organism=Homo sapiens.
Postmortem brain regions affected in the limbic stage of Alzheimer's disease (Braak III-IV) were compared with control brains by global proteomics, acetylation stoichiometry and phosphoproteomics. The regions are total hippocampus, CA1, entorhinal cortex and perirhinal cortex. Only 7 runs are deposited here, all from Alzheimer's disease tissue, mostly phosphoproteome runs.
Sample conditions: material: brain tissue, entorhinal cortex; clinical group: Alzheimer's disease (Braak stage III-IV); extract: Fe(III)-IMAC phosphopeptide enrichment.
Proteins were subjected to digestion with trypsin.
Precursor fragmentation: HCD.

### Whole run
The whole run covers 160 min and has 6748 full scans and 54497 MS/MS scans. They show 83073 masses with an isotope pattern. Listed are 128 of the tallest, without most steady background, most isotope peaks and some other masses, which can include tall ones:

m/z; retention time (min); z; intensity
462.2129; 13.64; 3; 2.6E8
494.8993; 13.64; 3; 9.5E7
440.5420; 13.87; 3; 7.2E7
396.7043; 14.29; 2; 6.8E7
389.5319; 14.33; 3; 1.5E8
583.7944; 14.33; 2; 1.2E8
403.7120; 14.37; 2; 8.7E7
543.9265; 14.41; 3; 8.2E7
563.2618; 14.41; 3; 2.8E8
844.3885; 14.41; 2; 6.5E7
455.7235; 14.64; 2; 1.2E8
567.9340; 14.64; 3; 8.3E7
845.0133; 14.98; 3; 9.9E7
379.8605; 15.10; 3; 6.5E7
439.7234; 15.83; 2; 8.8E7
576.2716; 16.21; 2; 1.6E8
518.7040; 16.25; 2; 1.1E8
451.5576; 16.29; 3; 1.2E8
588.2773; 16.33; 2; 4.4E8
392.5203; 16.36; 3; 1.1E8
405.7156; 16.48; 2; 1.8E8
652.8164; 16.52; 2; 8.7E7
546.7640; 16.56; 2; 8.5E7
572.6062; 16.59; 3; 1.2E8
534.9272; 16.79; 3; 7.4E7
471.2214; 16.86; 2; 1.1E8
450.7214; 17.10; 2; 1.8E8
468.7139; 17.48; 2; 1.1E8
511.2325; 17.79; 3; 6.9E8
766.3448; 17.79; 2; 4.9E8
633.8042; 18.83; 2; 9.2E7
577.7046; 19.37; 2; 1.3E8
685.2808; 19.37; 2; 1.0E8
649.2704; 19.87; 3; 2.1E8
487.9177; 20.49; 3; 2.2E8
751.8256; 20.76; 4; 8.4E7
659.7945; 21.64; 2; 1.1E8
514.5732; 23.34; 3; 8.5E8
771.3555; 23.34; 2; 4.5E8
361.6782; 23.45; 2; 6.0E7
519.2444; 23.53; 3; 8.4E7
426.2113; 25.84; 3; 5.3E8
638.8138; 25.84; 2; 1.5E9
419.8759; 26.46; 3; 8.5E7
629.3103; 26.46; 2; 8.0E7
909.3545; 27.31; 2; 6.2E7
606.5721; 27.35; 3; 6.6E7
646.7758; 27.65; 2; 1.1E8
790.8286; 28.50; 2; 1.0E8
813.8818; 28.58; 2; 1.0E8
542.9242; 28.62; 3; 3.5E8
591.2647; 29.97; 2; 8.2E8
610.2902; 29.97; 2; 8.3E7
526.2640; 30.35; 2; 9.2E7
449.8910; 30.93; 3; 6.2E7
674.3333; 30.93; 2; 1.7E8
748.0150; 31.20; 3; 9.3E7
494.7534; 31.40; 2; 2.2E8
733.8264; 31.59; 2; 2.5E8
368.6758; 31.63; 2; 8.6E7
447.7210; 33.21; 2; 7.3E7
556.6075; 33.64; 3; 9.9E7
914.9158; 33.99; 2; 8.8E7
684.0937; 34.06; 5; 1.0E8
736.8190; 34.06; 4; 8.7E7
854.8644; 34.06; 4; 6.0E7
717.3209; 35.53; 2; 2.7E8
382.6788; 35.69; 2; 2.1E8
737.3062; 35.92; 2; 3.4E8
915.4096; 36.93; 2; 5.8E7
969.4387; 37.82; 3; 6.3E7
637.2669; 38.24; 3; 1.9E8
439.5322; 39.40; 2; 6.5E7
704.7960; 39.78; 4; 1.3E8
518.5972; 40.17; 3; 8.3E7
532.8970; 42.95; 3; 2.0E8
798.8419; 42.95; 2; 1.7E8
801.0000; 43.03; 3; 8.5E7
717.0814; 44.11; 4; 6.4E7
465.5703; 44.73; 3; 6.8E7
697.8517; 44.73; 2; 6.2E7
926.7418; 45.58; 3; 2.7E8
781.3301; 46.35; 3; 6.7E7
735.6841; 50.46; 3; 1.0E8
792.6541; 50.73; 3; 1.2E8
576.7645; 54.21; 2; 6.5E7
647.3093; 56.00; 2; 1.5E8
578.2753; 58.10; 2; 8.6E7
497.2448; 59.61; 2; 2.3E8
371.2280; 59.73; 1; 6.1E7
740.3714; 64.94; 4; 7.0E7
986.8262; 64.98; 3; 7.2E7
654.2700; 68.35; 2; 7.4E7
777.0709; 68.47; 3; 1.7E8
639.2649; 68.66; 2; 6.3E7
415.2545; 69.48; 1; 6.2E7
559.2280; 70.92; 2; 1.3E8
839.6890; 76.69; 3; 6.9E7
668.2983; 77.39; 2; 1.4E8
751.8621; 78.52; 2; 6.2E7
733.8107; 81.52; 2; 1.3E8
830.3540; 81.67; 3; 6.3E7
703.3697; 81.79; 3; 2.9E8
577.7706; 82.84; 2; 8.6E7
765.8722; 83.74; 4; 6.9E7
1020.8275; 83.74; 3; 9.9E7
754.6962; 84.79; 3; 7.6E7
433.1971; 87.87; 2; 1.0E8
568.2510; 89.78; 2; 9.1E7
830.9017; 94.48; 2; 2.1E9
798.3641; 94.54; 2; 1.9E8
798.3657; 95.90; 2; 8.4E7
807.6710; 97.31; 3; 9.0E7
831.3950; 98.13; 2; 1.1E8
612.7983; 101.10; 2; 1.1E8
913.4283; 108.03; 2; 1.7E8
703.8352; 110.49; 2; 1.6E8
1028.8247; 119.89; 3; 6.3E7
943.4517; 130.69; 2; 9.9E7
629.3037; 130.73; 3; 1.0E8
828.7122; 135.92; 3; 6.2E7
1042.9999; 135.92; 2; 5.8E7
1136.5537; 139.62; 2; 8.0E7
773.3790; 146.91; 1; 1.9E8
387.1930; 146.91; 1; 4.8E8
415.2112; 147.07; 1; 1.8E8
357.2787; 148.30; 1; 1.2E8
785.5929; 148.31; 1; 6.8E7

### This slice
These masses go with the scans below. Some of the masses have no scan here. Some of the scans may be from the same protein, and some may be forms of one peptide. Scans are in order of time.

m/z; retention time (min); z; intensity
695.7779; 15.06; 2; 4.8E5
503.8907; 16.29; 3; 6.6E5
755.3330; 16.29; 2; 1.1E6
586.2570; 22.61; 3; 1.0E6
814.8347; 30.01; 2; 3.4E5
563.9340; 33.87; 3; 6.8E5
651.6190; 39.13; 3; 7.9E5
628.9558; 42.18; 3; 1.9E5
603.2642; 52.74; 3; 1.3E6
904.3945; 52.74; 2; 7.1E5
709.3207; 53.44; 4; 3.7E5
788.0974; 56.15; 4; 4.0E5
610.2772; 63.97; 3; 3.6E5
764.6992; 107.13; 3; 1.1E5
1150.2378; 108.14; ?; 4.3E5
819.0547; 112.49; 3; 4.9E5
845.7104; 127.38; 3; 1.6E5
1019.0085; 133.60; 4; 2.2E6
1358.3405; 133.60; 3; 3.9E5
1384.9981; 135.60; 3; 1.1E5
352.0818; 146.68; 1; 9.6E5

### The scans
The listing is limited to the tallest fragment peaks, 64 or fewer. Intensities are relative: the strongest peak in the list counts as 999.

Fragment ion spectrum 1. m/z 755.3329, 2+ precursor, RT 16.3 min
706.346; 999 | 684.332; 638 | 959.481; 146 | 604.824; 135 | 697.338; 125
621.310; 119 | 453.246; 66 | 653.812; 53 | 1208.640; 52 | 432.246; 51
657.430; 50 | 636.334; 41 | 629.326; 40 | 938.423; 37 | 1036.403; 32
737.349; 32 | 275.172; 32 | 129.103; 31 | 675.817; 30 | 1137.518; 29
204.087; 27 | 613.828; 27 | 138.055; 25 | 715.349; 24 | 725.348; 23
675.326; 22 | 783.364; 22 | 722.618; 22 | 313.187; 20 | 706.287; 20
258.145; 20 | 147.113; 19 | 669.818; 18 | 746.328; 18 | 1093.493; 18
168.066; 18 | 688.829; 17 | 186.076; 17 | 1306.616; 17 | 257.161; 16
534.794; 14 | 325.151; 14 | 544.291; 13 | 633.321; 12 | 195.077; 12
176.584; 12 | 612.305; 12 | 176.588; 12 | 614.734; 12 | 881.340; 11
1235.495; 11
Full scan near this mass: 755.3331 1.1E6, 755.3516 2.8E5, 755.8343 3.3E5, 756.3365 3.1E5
Assignments:
- y1-H2O, 129.10
- y1, 147.11
- y2-H2O, 257.16
- y2-NH3, 258.15
- y2, 275.17
- y6-NH3, 612.31
- y11++, 621.31
- y6, 629.33
- precursor-H3PO4++, 706.35
- precursor-H2O++, 746.33
- b7-H3PO4, 783.36
- b7, 881.34
- b11-H3PO4, 1137.52
- b11, 1235.50
Candidate peptides:
#1 TS[Phospho]PTREEPAGEQK	0.45
#2 T[Phospho]SPTREEPAGEQK	0.20

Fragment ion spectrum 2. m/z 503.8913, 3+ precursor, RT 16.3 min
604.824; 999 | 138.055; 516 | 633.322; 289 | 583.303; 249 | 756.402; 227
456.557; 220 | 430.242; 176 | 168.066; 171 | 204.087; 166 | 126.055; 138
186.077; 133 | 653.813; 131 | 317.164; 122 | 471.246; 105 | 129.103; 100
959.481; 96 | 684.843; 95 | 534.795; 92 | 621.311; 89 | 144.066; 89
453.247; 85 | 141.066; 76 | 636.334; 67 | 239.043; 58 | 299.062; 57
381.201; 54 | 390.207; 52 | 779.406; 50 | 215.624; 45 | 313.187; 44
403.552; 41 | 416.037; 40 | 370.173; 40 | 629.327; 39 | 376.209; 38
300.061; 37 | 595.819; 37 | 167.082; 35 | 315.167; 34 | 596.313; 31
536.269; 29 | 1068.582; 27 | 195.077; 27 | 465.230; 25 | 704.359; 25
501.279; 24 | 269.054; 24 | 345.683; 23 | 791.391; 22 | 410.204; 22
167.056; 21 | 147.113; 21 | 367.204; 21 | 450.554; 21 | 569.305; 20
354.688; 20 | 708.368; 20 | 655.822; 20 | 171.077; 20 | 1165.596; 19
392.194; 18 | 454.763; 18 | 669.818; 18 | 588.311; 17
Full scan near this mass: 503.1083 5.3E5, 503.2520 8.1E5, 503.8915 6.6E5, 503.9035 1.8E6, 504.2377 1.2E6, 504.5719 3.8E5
Assignments:
- y1-H2O, 129.10
- y1, 147.11
- b2-H3PO4, 171.08
- b2, 269.05
- y6++, 315.17
- y11++, 621.31
- y6, 629.33
- y12-H3PO4++, 655.82
Candidate peptides:
#1 TS[Phospho]PTREEPAGEQK	0.50

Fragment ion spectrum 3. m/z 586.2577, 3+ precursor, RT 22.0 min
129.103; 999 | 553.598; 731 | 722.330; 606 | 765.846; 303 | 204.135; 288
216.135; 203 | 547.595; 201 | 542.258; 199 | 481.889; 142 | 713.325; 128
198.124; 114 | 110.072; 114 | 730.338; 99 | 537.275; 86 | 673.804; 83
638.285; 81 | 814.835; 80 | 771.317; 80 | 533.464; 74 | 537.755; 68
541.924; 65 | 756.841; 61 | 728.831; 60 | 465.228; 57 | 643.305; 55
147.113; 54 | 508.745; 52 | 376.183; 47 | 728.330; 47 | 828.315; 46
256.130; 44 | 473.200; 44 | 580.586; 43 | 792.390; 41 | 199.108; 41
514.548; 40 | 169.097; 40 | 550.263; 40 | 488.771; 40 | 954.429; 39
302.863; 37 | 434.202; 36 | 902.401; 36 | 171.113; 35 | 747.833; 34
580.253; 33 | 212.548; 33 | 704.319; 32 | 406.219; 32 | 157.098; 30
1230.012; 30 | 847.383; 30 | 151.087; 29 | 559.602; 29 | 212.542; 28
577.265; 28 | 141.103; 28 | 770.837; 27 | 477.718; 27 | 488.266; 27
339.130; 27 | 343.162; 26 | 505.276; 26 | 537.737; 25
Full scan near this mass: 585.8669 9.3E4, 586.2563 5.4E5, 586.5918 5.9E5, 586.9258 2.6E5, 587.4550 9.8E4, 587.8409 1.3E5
Assignments:
- Imm-H, 110.07
- y1-H2O, 129.10
- int. PA-CO, 141.10
- y1, 147.11
- b3++, 157.10
- int. PA, 169.10
- b2-H2O, 198.12
- b2-NH3, 199.11
- y2, 204.14
- b2, 216.14
- int. SPA, 256.13
- int. SPAS, 343.16
- y4, 376.18
- y9-H3PO4++, 434.20
- b9++, 465.23
- y10-H3PO4++, 477.72
- b10++, 508.75
- y15+++, 514.55
- y6-H3PO4, 542.26
- b11-H2O++, 550.26
- precursor-H3PO4+++, 553.60
- int. PASSFS, 577.27
- precursor-H2O+++, 580.25
- precursor-NH3+++, 580.59
- y13-H3PO4++, 638.29
- y7-H3PO4, 643.31
- y14-H3PO4++, 673.80
- y15-H3PO4++, 722.33
- b15-H3PO4++, 728.33
- b15-H3PO4++ isotope, 728.83
- y8-H3PO4, 730.34
- b16-H3PO4++, 756.84
- y16-H3PO4++, 765.85
- y15++, 771.32
- b8, 792.39
- y16++, 814.84
- y8, 828.32
- y10-H3PO4, 954.43
Candidate peptides:
#1 KSPASSFSHSTPS[Phospho]GN[Deamidated]GK	0.60

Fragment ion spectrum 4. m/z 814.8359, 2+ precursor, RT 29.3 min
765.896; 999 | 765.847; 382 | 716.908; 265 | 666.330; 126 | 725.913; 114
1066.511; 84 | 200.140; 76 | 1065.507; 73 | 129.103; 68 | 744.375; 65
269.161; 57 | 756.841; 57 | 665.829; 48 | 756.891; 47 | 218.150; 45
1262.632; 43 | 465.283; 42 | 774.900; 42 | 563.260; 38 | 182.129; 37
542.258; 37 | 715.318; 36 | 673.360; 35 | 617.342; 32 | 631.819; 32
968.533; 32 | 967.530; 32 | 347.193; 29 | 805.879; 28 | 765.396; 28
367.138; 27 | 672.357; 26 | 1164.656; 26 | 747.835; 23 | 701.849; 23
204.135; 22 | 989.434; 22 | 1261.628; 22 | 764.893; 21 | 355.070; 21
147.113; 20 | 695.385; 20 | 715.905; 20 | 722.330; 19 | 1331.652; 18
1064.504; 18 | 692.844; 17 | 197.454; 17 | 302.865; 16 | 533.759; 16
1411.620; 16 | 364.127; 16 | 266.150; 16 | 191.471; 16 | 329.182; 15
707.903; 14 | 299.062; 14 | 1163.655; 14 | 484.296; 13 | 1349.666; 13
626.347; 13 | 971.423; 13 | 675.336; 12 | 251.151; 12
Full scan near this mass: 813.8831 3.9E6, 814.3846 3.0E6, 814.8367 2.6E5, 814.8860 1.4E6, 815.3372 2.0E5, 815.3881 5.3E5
Assignments:
- y1-H2O, 129.10
- y1, 147.11
- y2, 204.14
- y6-H3PO4, 542.26
- y15-H3PO4++, 722.33
- precursor-H3PO4++, 765.85
- b10-H2O, 971.42
- b10, 989.43
Candidate peptides:
#1 SPASSFSHSTPS[Phospho]GN[Deamidated]GK	0.30

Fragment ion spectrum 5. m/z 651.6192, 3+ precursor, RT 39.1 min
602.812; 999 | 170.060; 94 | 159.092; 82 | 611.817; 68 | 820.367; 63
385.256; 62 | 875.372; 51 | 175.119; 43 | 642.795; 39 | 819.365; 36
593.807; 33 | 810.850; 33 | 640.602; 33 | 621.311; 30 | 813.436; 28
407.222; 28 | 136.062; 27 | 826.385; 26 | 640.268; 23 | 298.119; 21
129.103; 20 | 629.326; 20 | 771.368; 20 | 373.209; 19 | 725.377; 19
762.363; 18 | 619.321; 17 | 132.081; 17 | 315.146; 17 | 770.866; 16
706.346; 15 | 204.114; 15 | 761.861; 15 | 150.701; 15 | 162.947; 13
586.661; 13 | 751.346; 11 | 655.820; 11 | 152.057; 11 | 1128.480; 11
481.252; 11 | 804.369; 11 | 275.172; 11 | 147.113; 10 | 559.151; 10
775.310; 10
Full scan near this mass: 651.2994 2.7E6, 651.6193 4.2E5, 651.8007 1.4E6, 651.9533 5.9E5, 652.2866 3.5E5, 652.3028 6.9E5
Assignments:
- y1-H2O, 129.10
- y1, 147.11
- Imm-W, 159.09
- y2, 275.17
- b2-NH3, 298.12
- b2, 315.15
- y11++, 621.31
- y6, 629.33
- y12-H3PO4++, 655.82
- y13-H3PO4++, 706.35
- y14-H3PO4++, 770.87
- y14-H3PO4++ isotope, 771.37
- y14-H2O++, 810.85
- y15-NH3++, 875.37
Candidate peptides:
#1 WQETS[Phospho]PTREEPAGEQK	0.90

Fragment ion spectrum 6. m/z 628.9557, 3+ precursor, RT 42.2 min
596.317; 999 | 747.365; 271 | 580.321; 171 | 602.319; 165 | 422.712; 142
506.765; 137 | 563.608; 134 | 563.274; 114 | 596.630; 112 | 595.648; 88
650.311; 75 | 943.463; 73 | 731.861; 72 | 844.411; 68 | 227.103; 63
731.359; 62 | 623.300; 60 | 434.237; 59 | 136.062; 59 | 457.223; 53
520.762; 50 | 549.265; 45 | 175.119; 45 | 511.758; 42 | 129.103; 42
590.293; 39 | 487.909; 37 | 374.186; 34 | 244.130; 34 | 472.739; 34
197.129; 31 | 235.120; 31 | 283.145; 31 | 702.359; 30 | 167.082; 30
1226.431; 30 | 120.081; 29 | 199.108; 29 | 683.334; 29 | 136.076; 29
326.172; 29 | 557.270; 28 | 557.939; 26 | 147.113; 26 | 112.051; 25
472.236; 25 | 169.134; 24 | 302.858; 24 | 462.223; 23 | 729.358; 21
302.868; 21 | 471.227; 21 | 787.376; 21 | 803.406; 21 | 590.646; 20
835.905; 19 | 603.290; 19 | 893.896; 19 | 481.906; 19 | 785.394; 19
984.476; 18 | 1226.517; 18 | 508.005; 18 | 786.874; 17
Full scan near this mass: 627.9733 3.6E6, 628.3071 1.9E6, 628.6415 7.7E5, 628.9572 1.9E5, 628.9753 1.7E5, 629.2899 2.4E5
Assignments:
- a2, 169.13
- y1, 175.12
- b2, 197.13
- int. AAT, 244.13
- b3, 326.17
- y7++, 374.19
- y8++, 422.71
- y4, 434.24
- y9-H3PO4++, 457.22
- b10-H3PO4++, 472.24
- b11-H3PO4++, 520.76
- y5, 549.27
- int. PEPHAA, 603.29
- y6, 650.31
- b7, 702.36
- y7-H2O, 729.36
- y15-H3PO4++, 731.36
- y15-H3PO4++ isotope, 731.86
- y7, 747.37
- b8-H2O, 785.39
- b8, 803.41
- y8, 844.41
- b10-H3PO4, 943.46
- y10-H3PO4, 984.48
Candidate peptides:
#1 VPEPHAATAS[Phospho]PPTDGTTR	0.99

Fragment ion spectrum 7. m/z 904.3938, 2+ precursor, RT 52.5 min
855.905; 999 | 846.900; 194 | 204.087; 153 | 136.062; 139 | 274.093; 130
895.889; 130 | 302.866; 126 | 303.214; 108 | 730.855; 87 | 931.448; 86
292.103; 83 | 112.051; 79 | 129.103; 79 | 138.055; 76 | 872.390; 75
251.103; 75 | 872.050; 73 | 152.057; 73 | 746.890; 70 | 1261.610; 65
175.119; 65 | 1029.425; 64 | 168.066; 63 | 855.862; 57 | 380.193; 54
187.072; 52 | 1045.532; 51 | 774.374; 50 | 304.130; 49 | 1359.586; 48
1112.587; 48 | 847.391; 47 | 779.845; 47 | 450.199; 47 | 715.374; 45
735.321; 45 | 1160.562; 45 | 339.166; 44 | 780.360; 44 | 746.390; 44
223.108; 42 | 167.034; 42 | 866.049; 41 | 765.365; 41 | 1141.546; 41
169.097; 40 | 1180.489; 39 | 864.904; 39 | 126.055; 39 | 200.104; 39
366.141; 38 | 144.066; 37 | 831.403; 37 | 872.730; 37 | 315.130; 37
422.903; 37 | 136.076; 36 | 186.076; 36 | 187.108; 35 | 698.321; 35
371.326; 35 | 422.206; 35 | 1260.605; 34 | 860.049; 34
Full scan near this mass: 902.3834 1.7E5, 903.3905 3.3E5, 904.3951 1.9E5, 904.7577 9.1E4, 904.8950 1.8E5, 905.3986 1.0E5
Assignments:
- y1-H2O, 129.10
- Imm-Y, 136.08
- a2, 223.11
- b2, 251.10
- y2, 303.21
- b3-H2O, 304.13
- a4, 422.21
- b4, 450.20
- y5, 698.32
- y6-H3PO4, 715.37
- y8-H3PO4, 931.45
- y8, 1029.43
- y11-H3PO4, 1260.61
Candidate peptides:
#1 YSAQTDITDDS[Phospho]LDRK	0.90

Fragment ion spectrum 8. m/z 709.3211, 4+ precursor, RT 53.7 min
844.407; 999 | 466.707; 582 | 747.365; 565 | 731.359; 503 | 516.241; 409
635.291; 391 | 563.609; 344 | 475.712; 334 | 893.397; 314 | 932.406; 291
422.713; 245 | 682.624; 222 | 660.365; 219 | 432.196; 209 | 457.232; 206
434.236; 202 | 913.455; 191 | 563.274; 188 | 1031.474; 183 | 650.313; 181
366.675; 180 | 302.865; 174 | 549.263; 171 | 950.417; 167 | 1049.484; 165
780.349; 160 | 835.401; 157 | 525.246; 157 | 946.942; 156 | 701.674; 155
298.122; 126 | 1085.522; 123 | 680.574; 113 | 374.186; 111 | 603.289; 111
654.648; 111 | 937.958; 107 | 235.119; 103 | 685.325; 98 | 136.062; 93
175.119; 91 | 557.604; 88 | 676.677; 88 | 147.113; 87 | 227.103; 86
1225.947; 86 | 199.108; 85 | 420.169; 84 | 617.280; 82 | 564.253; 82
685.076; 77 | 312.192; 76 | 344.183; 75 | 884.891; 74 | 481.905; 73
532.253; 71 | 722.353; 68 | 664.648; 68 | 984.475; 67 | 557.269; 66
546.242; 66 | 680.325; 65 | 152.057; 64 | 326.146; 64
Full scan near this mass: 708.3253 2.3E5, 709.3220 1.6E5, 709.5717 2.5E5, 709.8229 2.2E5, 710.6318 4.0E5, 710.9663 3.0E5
Against scan 6, the neutral mass is about 949.41 Da heavier. The peaks in common include that scan's y1, y4, y5, y6, y7, y7++ and y8++.
Assignments:
- y1, 175.12
- int. PT, 199.11
- int. PE, 227.10
- int. PH, 235.12
- b3, 326.15
- b7++, 366.68
- y7++, 374.19
- y8++, 422.71
- b8++, 432.20
- y4, 434.24
- b9-H2O++, 466.71
- b9++, 475.71
- b10-H2O++, 516.24
- b10++, 525.25
- int. PEPHA, 532.25
- b5-H2O, 546.24
- y5, 549.26
- b5, 564.25
- int. PEPHAA, 603.29
- b6-H2O, 617.28
- b6, 635.29
- y6, 650.31
- y15-H3PO4++, 731.36
- y7, 747.37
- y15++, 780.35
- y17++, 893.40
- b9-H2O, 932.41
- b19-H3PO4++, 946.94
- b9, 950.42
- y10-H3PO4, 984.48
- b10-H2O, 1031.47
- b10, 1049.48
- y11-H3PO4, 1085.52
Candidate peptides:
#1 TSHHTAPMSVPEPHAATAS[Phospho]PPTDGTTR	0.98

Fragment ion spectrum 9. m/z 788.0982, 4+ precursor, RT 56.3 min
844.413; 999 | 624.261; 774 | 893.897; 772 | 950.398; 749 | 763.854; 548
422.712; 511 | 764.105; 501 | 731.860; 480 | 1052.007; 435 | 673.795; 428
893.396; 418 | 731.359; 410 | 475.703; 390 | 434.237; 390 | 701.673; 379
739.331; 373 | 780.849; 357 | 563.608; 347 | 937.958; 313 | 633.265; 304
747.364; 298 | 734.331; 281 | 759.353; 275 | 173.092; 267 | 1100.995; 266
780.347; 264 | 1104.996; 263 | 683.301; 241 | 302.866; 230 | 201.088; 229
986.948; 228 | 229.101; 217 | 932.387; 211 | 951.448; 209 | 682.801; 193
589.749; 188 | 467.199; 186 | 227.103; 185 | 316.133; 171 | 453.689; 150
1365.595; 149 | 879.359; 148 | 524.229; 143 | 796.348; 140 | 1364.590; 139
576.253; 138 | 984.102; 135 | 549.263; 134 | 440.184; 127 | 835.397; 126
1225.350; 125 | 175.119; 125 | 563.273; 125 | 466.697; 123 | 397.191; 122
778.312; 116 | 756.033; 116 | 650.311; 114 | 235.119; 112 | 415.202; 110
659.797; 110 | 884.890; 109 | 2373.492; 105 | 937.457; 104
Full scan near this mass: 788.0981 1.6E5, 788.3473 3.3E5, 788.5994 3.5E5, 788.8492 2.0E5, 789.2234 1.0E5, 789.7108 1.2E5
Relative to scan 8, this peptide measures about 315.11 Da heavier. The peaks in common include scan 8's y1, y4, y5, y6, y7, y8++, y15++ and y17++. Shifted by that mass, divided by the ion's charge: that scan's b5 to 879.36 (b8 here), b6 to 950.40 (b9 here), b7++ to 524.23 (b10++ here), b8++ to 589.75 (b11++ here), b9++ to 633.27 (b12++ here).
Assignments:
- a2, 173.09
- y1, 175.12
- b2, 201.09
- int. PE, 227.10
- int. PM, 229.10
- int. PH, 235.12
- int. PMS, 316.13
- int. PMSV, 415.20
- y8++, 422.71
- y4, 434.24
- b8++, 440.18
- b9-H2O++, 466.70
- b9++, 475.70
- b10++, 524.23
- y5, 549.26
- b11++, 589.75
- b12-H2O++, 624.26
- b12++, 633.27
- y6, 650.31
- b13-H2O++, 673.80
- b13++, 682.80
- b13++ isotope, 683.30
- y15-H3PO4++, 731.36
- y15-H3PO4++ isotope, 731.86
- y7, 747.36
- b7, 778.31
- y15++, 780.35
- y15++ isotope, 780.85
- y8, 844.41
- b8, 879.36
- y17-NH3++, 884.89
- y17++, 893.40
- y17++ isotope, 893.90
- b9-H2O, 932.39
- y19-H3PO4++, 937.46
- b9, 950.40
- b13, 1364.59
- b13 isotope, 1365.60
Candidate peptides:
#1 AEDTSHHTAPMSVPEPHAATAS[Phospho]PPTDGTTR	0.75
#2 AEDTSHHTAPMSVPEPHAAT[Phospho]ASPPTDGTTR	0.25

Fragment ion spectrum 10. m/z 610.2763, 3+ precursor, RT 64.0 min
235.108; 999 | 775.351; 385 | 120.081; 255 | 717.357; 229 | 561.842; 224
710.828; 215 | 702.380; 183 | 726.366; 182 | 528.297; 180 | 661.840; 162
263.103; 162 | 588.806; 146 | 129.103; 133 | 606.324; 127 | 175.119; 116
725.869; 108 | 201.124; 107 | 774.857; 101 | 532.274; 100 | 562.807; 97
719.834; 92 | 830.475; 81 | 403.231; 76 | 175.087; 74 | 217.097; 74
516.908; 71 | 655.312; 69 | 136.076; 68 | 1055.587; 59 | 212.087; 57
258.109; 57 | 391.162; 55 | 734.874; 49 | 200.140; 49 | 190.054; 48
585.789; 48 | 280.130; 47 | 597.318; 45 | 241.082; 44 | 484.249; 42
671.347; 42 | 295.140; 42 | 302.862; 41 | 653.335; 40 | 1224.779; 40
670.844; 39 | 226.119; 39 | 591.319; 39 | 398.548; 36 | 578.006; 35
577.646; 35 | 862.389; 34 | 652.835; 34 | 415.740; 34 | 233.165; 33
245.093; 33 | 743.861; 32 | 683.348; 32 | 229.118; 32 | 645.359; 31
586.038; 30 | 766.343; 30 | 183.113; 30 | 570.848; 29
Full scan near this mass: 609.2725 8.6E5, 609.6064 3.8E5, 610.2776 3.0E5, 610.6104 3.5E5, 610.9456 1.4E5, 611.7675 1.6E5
Assignments:
- Imm-F, 120.08
- y1, 175.12
- int. EV-CO, 201.12
- int. PQ, 226.12
- int. EV, 229.12
- a2, 235.11
- b2-H2O, 245.09
- int. QE, 258.11
- b2, 263.10
- b3, 391.16
- y3, 403.23
- y7++, 415.74
- y9++, 528.30
- y4, 532.27
- y10-H3PO4++, 562.81
- y11-H3PO4++, 606.32
- y5, 645.36
- y11++, 655.31
- y12-H3PO4++, 670.84
- y12-H3PO4++ isotope, 671.35
- y6, 702.38
- y12-H2O++, 710.83
- y12++, 719.83
- y13-H3PO4++, 734.87
- y13-H2O++, 774.86
- y13-NH3++, 775.35
- y7, 830.48
- y9, 1055.59
Candidate peptides:
#1 DFQESS[Phospho]PQKGLEVER	0.98

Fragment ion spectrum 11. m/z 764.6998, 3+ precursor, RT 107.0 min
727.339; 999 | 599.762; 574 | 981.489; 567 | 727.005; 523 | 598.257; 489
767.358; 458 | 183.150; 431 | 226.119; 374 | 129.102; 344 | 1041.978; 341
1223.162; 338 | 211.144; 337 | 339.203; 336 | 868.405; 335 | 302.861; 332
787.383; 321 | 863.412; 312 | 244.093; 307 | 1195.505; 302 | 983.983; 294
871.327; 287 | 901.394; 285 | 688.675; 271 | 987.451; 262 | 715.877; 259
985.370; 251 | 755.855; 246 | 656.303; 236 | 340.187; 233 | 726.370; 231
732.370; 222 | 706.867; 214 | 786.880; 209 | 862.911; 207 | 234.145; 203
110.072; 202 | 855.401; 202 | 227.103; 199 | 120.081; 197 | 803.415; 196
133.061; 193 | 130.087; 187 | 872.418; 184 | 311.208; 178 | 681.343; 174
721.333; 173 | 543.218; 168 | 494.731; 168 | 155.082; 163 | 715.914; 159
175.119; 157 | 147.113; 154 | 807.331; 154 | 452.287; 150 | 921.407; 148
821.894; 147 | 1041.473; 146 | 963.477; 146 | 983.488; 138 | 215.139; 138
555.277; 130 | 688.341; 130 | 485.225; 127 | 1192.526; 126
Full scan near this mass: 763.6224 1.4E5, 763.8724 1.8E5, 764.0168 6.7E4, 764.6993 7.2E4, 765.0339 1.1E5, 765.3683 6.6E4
Assignments:
- Imm-H, 110.07
- Imm-F, 120.08
- y1-H2O, 129.10
- y1-NH3, 130.09
- y1, 147.11
- a2, 183.15
- b2, 211.14
- int. PGA, 226.12
- y2, 234.15
- a4, 311.21
- b4, 339.20
- b5, 452.29
- y5, 555.28
- b11++, 599.76
- b12++, 656.30
- y20+++, 727.01
- y20+++ isotope, 727.34
- y7, 767.36
- y14++, 786.88
- y14++ isotope, 787.38
- y8, 868.41
- b10-H3PO4, 963.48
- y9, 981.49
- y19++, 1041.47
- y19++ isotope, 1041.98
Candidate peptides:
#1 LPGAITS[Phospho]PDEHILTPDSSFSK	0.85
#2 LPGAIT[Phospho]SPDEHILTPDSSFSK	0.15

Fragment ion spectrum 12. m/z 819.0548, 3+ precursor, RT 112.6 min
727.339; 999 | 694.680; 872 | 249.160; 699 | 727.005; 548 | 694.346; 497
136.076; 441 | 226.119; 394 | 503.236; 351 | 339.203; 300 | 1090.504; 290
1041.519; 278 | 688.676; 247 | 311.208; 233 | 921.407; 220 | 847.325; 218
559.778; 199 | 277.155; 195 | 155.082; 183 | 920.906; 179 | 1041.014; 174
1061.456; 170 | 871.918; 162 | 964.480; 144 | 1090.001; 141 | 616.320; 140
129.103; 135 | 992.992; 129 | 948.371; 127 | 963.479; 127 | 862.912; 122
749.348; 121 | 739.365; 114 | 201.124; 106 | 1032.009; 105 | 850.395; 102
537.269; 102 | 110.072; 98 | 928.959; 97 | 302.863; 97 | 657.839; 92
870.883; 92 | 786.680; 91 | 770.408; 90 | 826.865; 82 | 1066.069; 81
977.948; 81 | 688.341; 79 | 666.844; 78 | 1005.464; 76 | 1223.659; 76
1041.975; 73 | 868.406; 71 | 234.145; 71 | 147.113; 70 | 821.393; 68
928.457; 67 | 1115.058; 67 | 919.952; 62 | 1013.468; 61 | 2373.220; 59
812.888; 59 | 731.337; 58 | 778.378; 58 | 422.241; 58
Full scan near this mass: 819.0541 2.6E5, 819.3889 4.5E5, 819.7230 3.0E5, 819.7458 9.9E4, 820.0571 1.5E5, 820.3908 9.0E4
Compared with scan 11, the neutral mass is about 163.07 Da heavier. The peaks in common include that scan's y1, y2 and y20+++.
Assignments:
- Imm-H, 110.07
- y1-H2O, 129.10
- Imm-Y, 136.08
- y1, 147.11
- int. PGA, 226.12
- y2, 234.15
- a2, 249.16
- b2, 277.16
- int. LPGA, 339.20
- y5-H3PO4, 537.27
- y20+++, 727.01
- y20+++ isotope, 727.34
- y7-H3PO4, 749.35
- y15-H3PO4++, 821.39
- y14++, 826.87
- y7, 847.33
- y8-H3PO4, 850.40
- y16-H3PO4++, 871.92
- y16++, 920.91
- y16++ isotope, 921.41
- y17-H3PO4++, 928.46
- y17-H3PO4++ isotope, 928.96
- y8, 948.37
- y9-H3PO4, 963.48
- y9-H3PO4 isotope, 964.48
- y20-H3PO4++, 1041.01
- y20-H3PO4++ isotope, 1041.52
- y9, 1061.46
- y20++, 1090.00
- y20++ isotope, 1090.50
Candidate peptides:
#1 YLPGAITSPDEHILTPDS[Phospho]SFSK	0.55
#2 YLPGAITSPDEHILTPDSS[Phospho]FSK	0.45

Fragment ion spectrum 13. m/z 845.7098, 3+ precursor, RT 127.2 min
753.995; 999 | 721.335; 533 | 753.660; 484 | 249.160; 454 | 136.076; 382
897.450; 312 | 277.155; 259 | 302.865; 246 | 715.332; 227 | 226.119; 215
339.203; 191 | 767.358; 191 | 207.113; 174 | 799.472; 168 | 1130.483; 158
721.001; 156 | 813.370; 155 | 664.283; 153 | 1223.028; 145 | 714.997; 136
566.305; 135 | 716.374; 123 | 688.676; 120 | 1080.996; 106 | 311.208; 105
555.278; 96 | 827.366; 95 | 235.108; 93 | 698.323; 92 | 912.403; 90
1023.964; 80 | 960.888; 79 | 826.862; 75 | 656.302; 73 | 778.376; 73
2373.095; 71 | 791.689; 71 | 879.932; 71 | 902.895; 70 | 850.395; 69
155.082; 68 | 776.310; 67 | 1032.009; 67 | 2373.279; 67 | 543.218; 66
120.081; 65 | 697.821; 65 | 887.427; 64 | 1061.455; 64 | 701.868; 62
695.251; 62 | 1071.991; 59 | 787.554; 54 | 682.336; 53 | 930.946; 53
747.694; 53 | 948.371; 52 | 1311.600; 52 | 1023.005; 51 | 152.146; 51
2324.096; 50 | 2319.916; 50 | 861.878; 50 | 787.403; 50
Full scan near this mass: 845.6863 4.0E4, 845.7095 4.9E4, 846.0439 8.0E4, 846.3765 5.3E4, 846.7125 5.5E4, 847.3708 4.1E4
Assignments:
- Imm-F, 120.08
- Imm-Y, 136.08
- int. PGA, 226.12
- a2, 249.16
- b2, 277.16
- int. LPGA, 339.20
- y5, 555.28
- y11++, 656.30
- y20+++, 753.66
- y20+++ isotope, 754.00
- y7, 767.36
- y14++, 826.86
- y14++ isotope, 827.37
- y8-H3PO4, 850.40
- y8, 948.37
- y16++, 960.89
- y9, 1061.46
- y20-H3PO4++, 1081.00
- y11, 1311.60
Candidate peptides:
#1 YLPGAITS[Phospho]PDEHILT[Phospho]PDSSFSK	0.75
#2 YLPGAIT[Phospho]SPDEHILT[Phospho]PDSSFSK	0.15

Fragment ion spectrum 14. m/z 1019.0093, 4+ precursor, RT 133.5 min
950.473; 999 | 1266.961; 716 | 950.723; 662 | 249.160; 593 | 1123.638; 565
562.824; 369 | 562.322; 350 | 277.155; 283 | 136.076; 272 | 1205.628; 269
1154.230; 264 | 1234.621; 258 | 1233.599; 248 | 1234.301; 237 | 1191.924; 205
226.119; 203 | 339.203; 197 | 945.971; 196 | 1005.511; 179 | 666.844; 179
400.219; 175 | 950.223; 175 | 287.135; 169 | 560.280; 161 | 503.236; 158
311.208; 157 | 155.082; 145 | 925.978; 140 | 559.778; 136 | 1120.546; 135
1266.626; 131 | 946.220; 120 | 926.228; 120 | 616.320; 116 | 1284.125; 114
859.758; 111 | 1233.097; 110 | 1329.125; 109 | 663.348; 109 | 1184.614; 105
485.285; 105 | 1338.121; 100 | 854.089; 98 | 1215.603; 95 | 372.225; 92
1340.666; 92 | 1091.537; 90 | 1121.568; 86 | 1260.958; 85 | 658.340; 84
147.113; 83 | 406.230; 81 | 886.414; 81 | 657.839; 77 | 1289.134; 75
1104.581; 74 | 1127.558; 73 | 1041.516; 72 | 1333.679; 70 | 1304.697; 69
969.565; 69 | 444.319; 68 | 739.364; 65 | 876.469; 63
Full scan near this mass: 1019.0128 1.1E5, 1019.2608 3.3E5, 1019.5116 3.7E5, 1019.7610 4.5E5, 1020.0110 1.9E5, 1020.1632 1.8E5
Assignments:
- Imm-Y, 136.08
- y1, 147.11
- int. PGA, 226.12
- a2, 249.16
- b2, 277.16
- int. LPGA, 339.20
- y4, 444.32
- y9++, 485.29
- y11++, 562.32
- y11++ isotope, 562.82
- y9, 969.57
- y11, 1123.64
- y23++, 1233.10
- y23++ isotope, 1233.60
Candidate peptides:
#1 YLPGAITSPDEHILTPDSSFSKS[Phospho]PESLPGPALEDIAIK	0.25
#2 YLPGAITSPDEHILTPDSS[Phospho]FSKSPESLPGPALEDIAIK	0.05
#3 YLPGAITSPDEHILTPDS[Phospho]SFSKSPESLPGPALEDIAIK	0.05
#4 YLPGAITSPDEHILTPDSSFS[Phospho]KSPESLPGPALEDIAIK	0.05

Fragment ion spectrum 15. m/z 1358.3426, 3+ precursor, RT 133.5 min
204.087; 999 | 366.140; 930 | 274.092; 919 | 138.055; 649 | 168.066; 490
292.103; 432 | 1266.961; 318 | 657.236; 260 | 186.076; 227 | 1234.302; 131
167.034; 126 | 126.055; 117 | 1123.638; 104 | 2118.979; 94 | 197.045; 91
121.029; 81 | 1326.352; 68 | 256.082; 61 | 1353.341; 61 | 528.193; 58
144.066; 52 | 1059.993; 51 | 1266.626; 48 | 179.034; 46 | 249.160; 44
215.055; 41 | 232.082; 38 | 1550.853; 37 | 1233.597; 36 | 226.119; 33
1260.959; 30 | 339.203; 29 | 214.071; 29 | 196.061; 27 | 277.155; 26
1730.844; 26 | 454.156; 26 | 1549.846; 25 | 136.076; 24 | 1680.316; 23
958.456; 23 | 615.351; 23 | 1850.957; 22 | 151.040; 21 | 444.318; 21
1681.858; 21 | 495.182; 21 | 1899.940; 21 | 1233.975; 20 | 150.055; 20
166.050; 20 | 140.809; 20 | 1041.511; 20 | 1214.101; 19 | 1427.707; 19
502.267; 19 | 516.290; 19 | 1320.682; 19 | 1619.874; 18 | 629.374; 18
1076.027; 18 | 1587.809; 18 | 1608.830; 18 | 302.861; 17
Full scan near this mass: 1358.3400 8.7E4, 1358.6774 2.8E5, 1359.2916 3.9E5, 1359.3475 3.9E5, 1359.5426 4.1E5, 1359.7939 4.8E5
Assignments:
- Imm-Y, 136.08
- a2, 249.16
- b2, 277.16
- y4, 444.32
- b5, 502.27
- b6, 615.35
- y11, 1123.64
- y15, 1549.85
- y15 isotope, 1550.85
- b15, 1608.83
Candidate peptides:
#1 YLPGAITSPDEHILTPDSSFSKS[Phospho]PESLPGPALEDIAIK	0.30
#2 YLPGAITSPDEHILTPDSSFS[Phospho]KSPESLPGPALEDIAIK	0.05
#3 YLPGAITSPDEHILTPDS[Phospho]SFSKSPESLPGPALEDIAIK	0.05
#4 YLPGAITSPDEHILTPDSS[Phospho]FSKSPESLPGPALEDIAIK	0.05

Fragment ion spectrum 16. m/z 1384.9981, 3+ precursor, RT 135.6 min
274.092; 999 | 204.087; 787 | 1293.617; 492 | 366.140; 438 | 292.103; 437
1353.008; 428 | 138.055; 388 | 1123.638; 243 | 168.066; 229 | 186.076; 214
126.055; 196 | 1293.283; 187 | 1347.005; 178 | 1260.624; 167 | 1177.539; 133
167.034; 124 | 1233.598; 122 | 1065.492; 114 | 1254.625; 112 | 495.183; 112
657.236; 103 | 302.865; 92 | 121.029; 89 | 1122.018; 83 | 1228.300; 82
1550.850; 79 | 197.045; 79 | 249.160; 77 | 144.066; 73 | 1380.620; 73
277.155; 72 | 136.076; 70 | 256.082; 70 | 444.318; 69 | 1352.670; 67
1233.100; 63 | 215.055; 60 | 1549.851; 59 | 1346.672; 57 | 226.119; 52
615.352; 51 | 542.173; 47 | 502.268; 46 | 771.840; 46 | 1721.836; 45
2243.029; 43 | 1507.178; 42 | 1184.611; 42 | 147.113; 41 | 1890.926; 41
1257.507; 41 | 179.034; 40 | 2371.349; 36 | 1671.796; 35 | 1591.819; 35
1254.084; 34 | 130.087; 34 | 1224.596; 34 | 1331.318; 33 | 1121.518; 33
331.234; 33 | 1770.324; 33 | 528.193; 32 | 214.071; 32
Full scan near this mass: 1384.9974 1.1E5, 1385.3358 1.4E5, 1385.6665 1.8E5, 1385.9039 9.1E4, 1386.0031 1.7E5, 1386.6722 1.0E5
Assignments:
- y1-NH3, 130.09
- Imm-Y, 136.08
- y1, 147.11
- a2, 249.16
- b2, 277.16
- y3, 331.23
- y4, 444.32
- b5, 502.27
- b6, 615.35
- y11, 1123.64
- y23-NH3++, 1224.60
- y23++, 1233.10
- y23++ isotope, 1233.60
- b27-NH3++, 1507.18
- y15, 1549.85
- y15 isotope, 1550.85
Candidate peptides:
#1 YLPGAITS[Phospho]PDEHILTPDSSFSKS[Phospho]PESLPGPALEDIAIK	0.25
#2 YLPGAIT[Phospho]SPDEHILTPDSSFSKS[Phospho]PESLPGPALEDIAIK	0.05
#3 YLPGAITSPDEHILT[Phospho]PDSSFSKS[Phospho]PESLPGPALEDIAIK	0.05
#4 YLPGAITS[Phospho]PDEHILTPDSSFS[Phospho]KSPESLPGPALEDIAIK	0.05

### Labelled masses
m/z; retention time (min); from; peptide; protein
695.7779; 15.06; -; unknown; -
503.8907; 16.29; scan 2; TS[Phospho]PTREEPAGEQK (uncertain); MAP1A, if the peptide is right
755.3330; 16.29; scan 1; TS[Phospho]PTREEPAGEQK (only a guess); MAP1A, if the peptide is right
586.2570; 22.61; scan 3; KSPASSFSHSTPS[Phospho]GN[Deamidated]GK (uncertain); MAP1A, if the peptide is right
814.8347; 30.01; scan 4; SPASSFSHSTPS[Phospho]GN[Deamidated]GK (only a guess); MAP1A, if the peptide is right
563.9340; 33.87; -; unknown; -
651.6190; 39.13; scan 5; WQETS[Phospho]PTREEPAGEQK; MAP1A
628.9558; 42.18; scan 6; VPEPHAATAS[Phospho]PPTDGTTR; MAP1A
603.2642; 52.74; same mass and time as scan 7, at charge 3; YSAQTDITDDS[Phospho]LDRK; MAP1A
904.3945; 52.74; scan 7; YSAQTDITDDS[Phospho]LDRK; MAP1A
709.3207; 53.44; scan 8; TSHHTAPMSVPEPHAATAS[Phospho]PPTDGTTR; MAP1A
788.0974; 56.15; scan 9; AEDTSHHTAPMSVPEPHAATAS[Phospho]PPTDGTTR (site uncertain); MAP1A
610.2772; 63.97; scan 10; DFQESS[Phospho]PQKGLEVER; MAP1A
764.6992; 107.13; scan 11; LPGAITS[Phospho]PDEHILTPDSSFSK (site uncertain); MAP1A
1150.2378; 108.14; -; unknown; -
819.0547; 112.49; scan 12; YLPGAITSPDEHILTPDS[Phospho]SFSK (site uncertain); MAP1A
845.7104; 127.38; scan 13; YLPGAITS[Phospho]PDEHILT[Phospho]PDSSFSK (site uncertain); MAP1A
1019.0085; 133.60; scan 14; YLPGAITSPDEHILTPDSSFSKS[Phospho]PESLPGPALEDIAIK (only a guess); MAP1A, if the peptide is right
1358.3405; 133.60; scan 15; YLPGAITSPDEHILTPDSSFSKS[Phospho]PESLPGPALEDIAIK (only a guess); MAP1A, if the peptide is right
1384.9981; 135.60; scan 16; YLPGAITS[Phospho]PDEHILTPDSSFSKS[Phospho]PESLPGPALEDIAIK (only a guess); MAP1A, if the peptide is right
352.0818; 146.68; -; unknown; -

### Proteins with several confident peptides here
- Scans 5, 6, 7, 8, 9, 10, 11, 12 and 13: 8 peptides of Microtubule-associated protein 1A (MAP1A, P78559). These scans cover residues 1243-1287, 1304-1325, 1650-1665 and 1757-1771 of its 2803 residues. Scans 1, 2, 3, 4, 14, 15 and 16 may belong here too.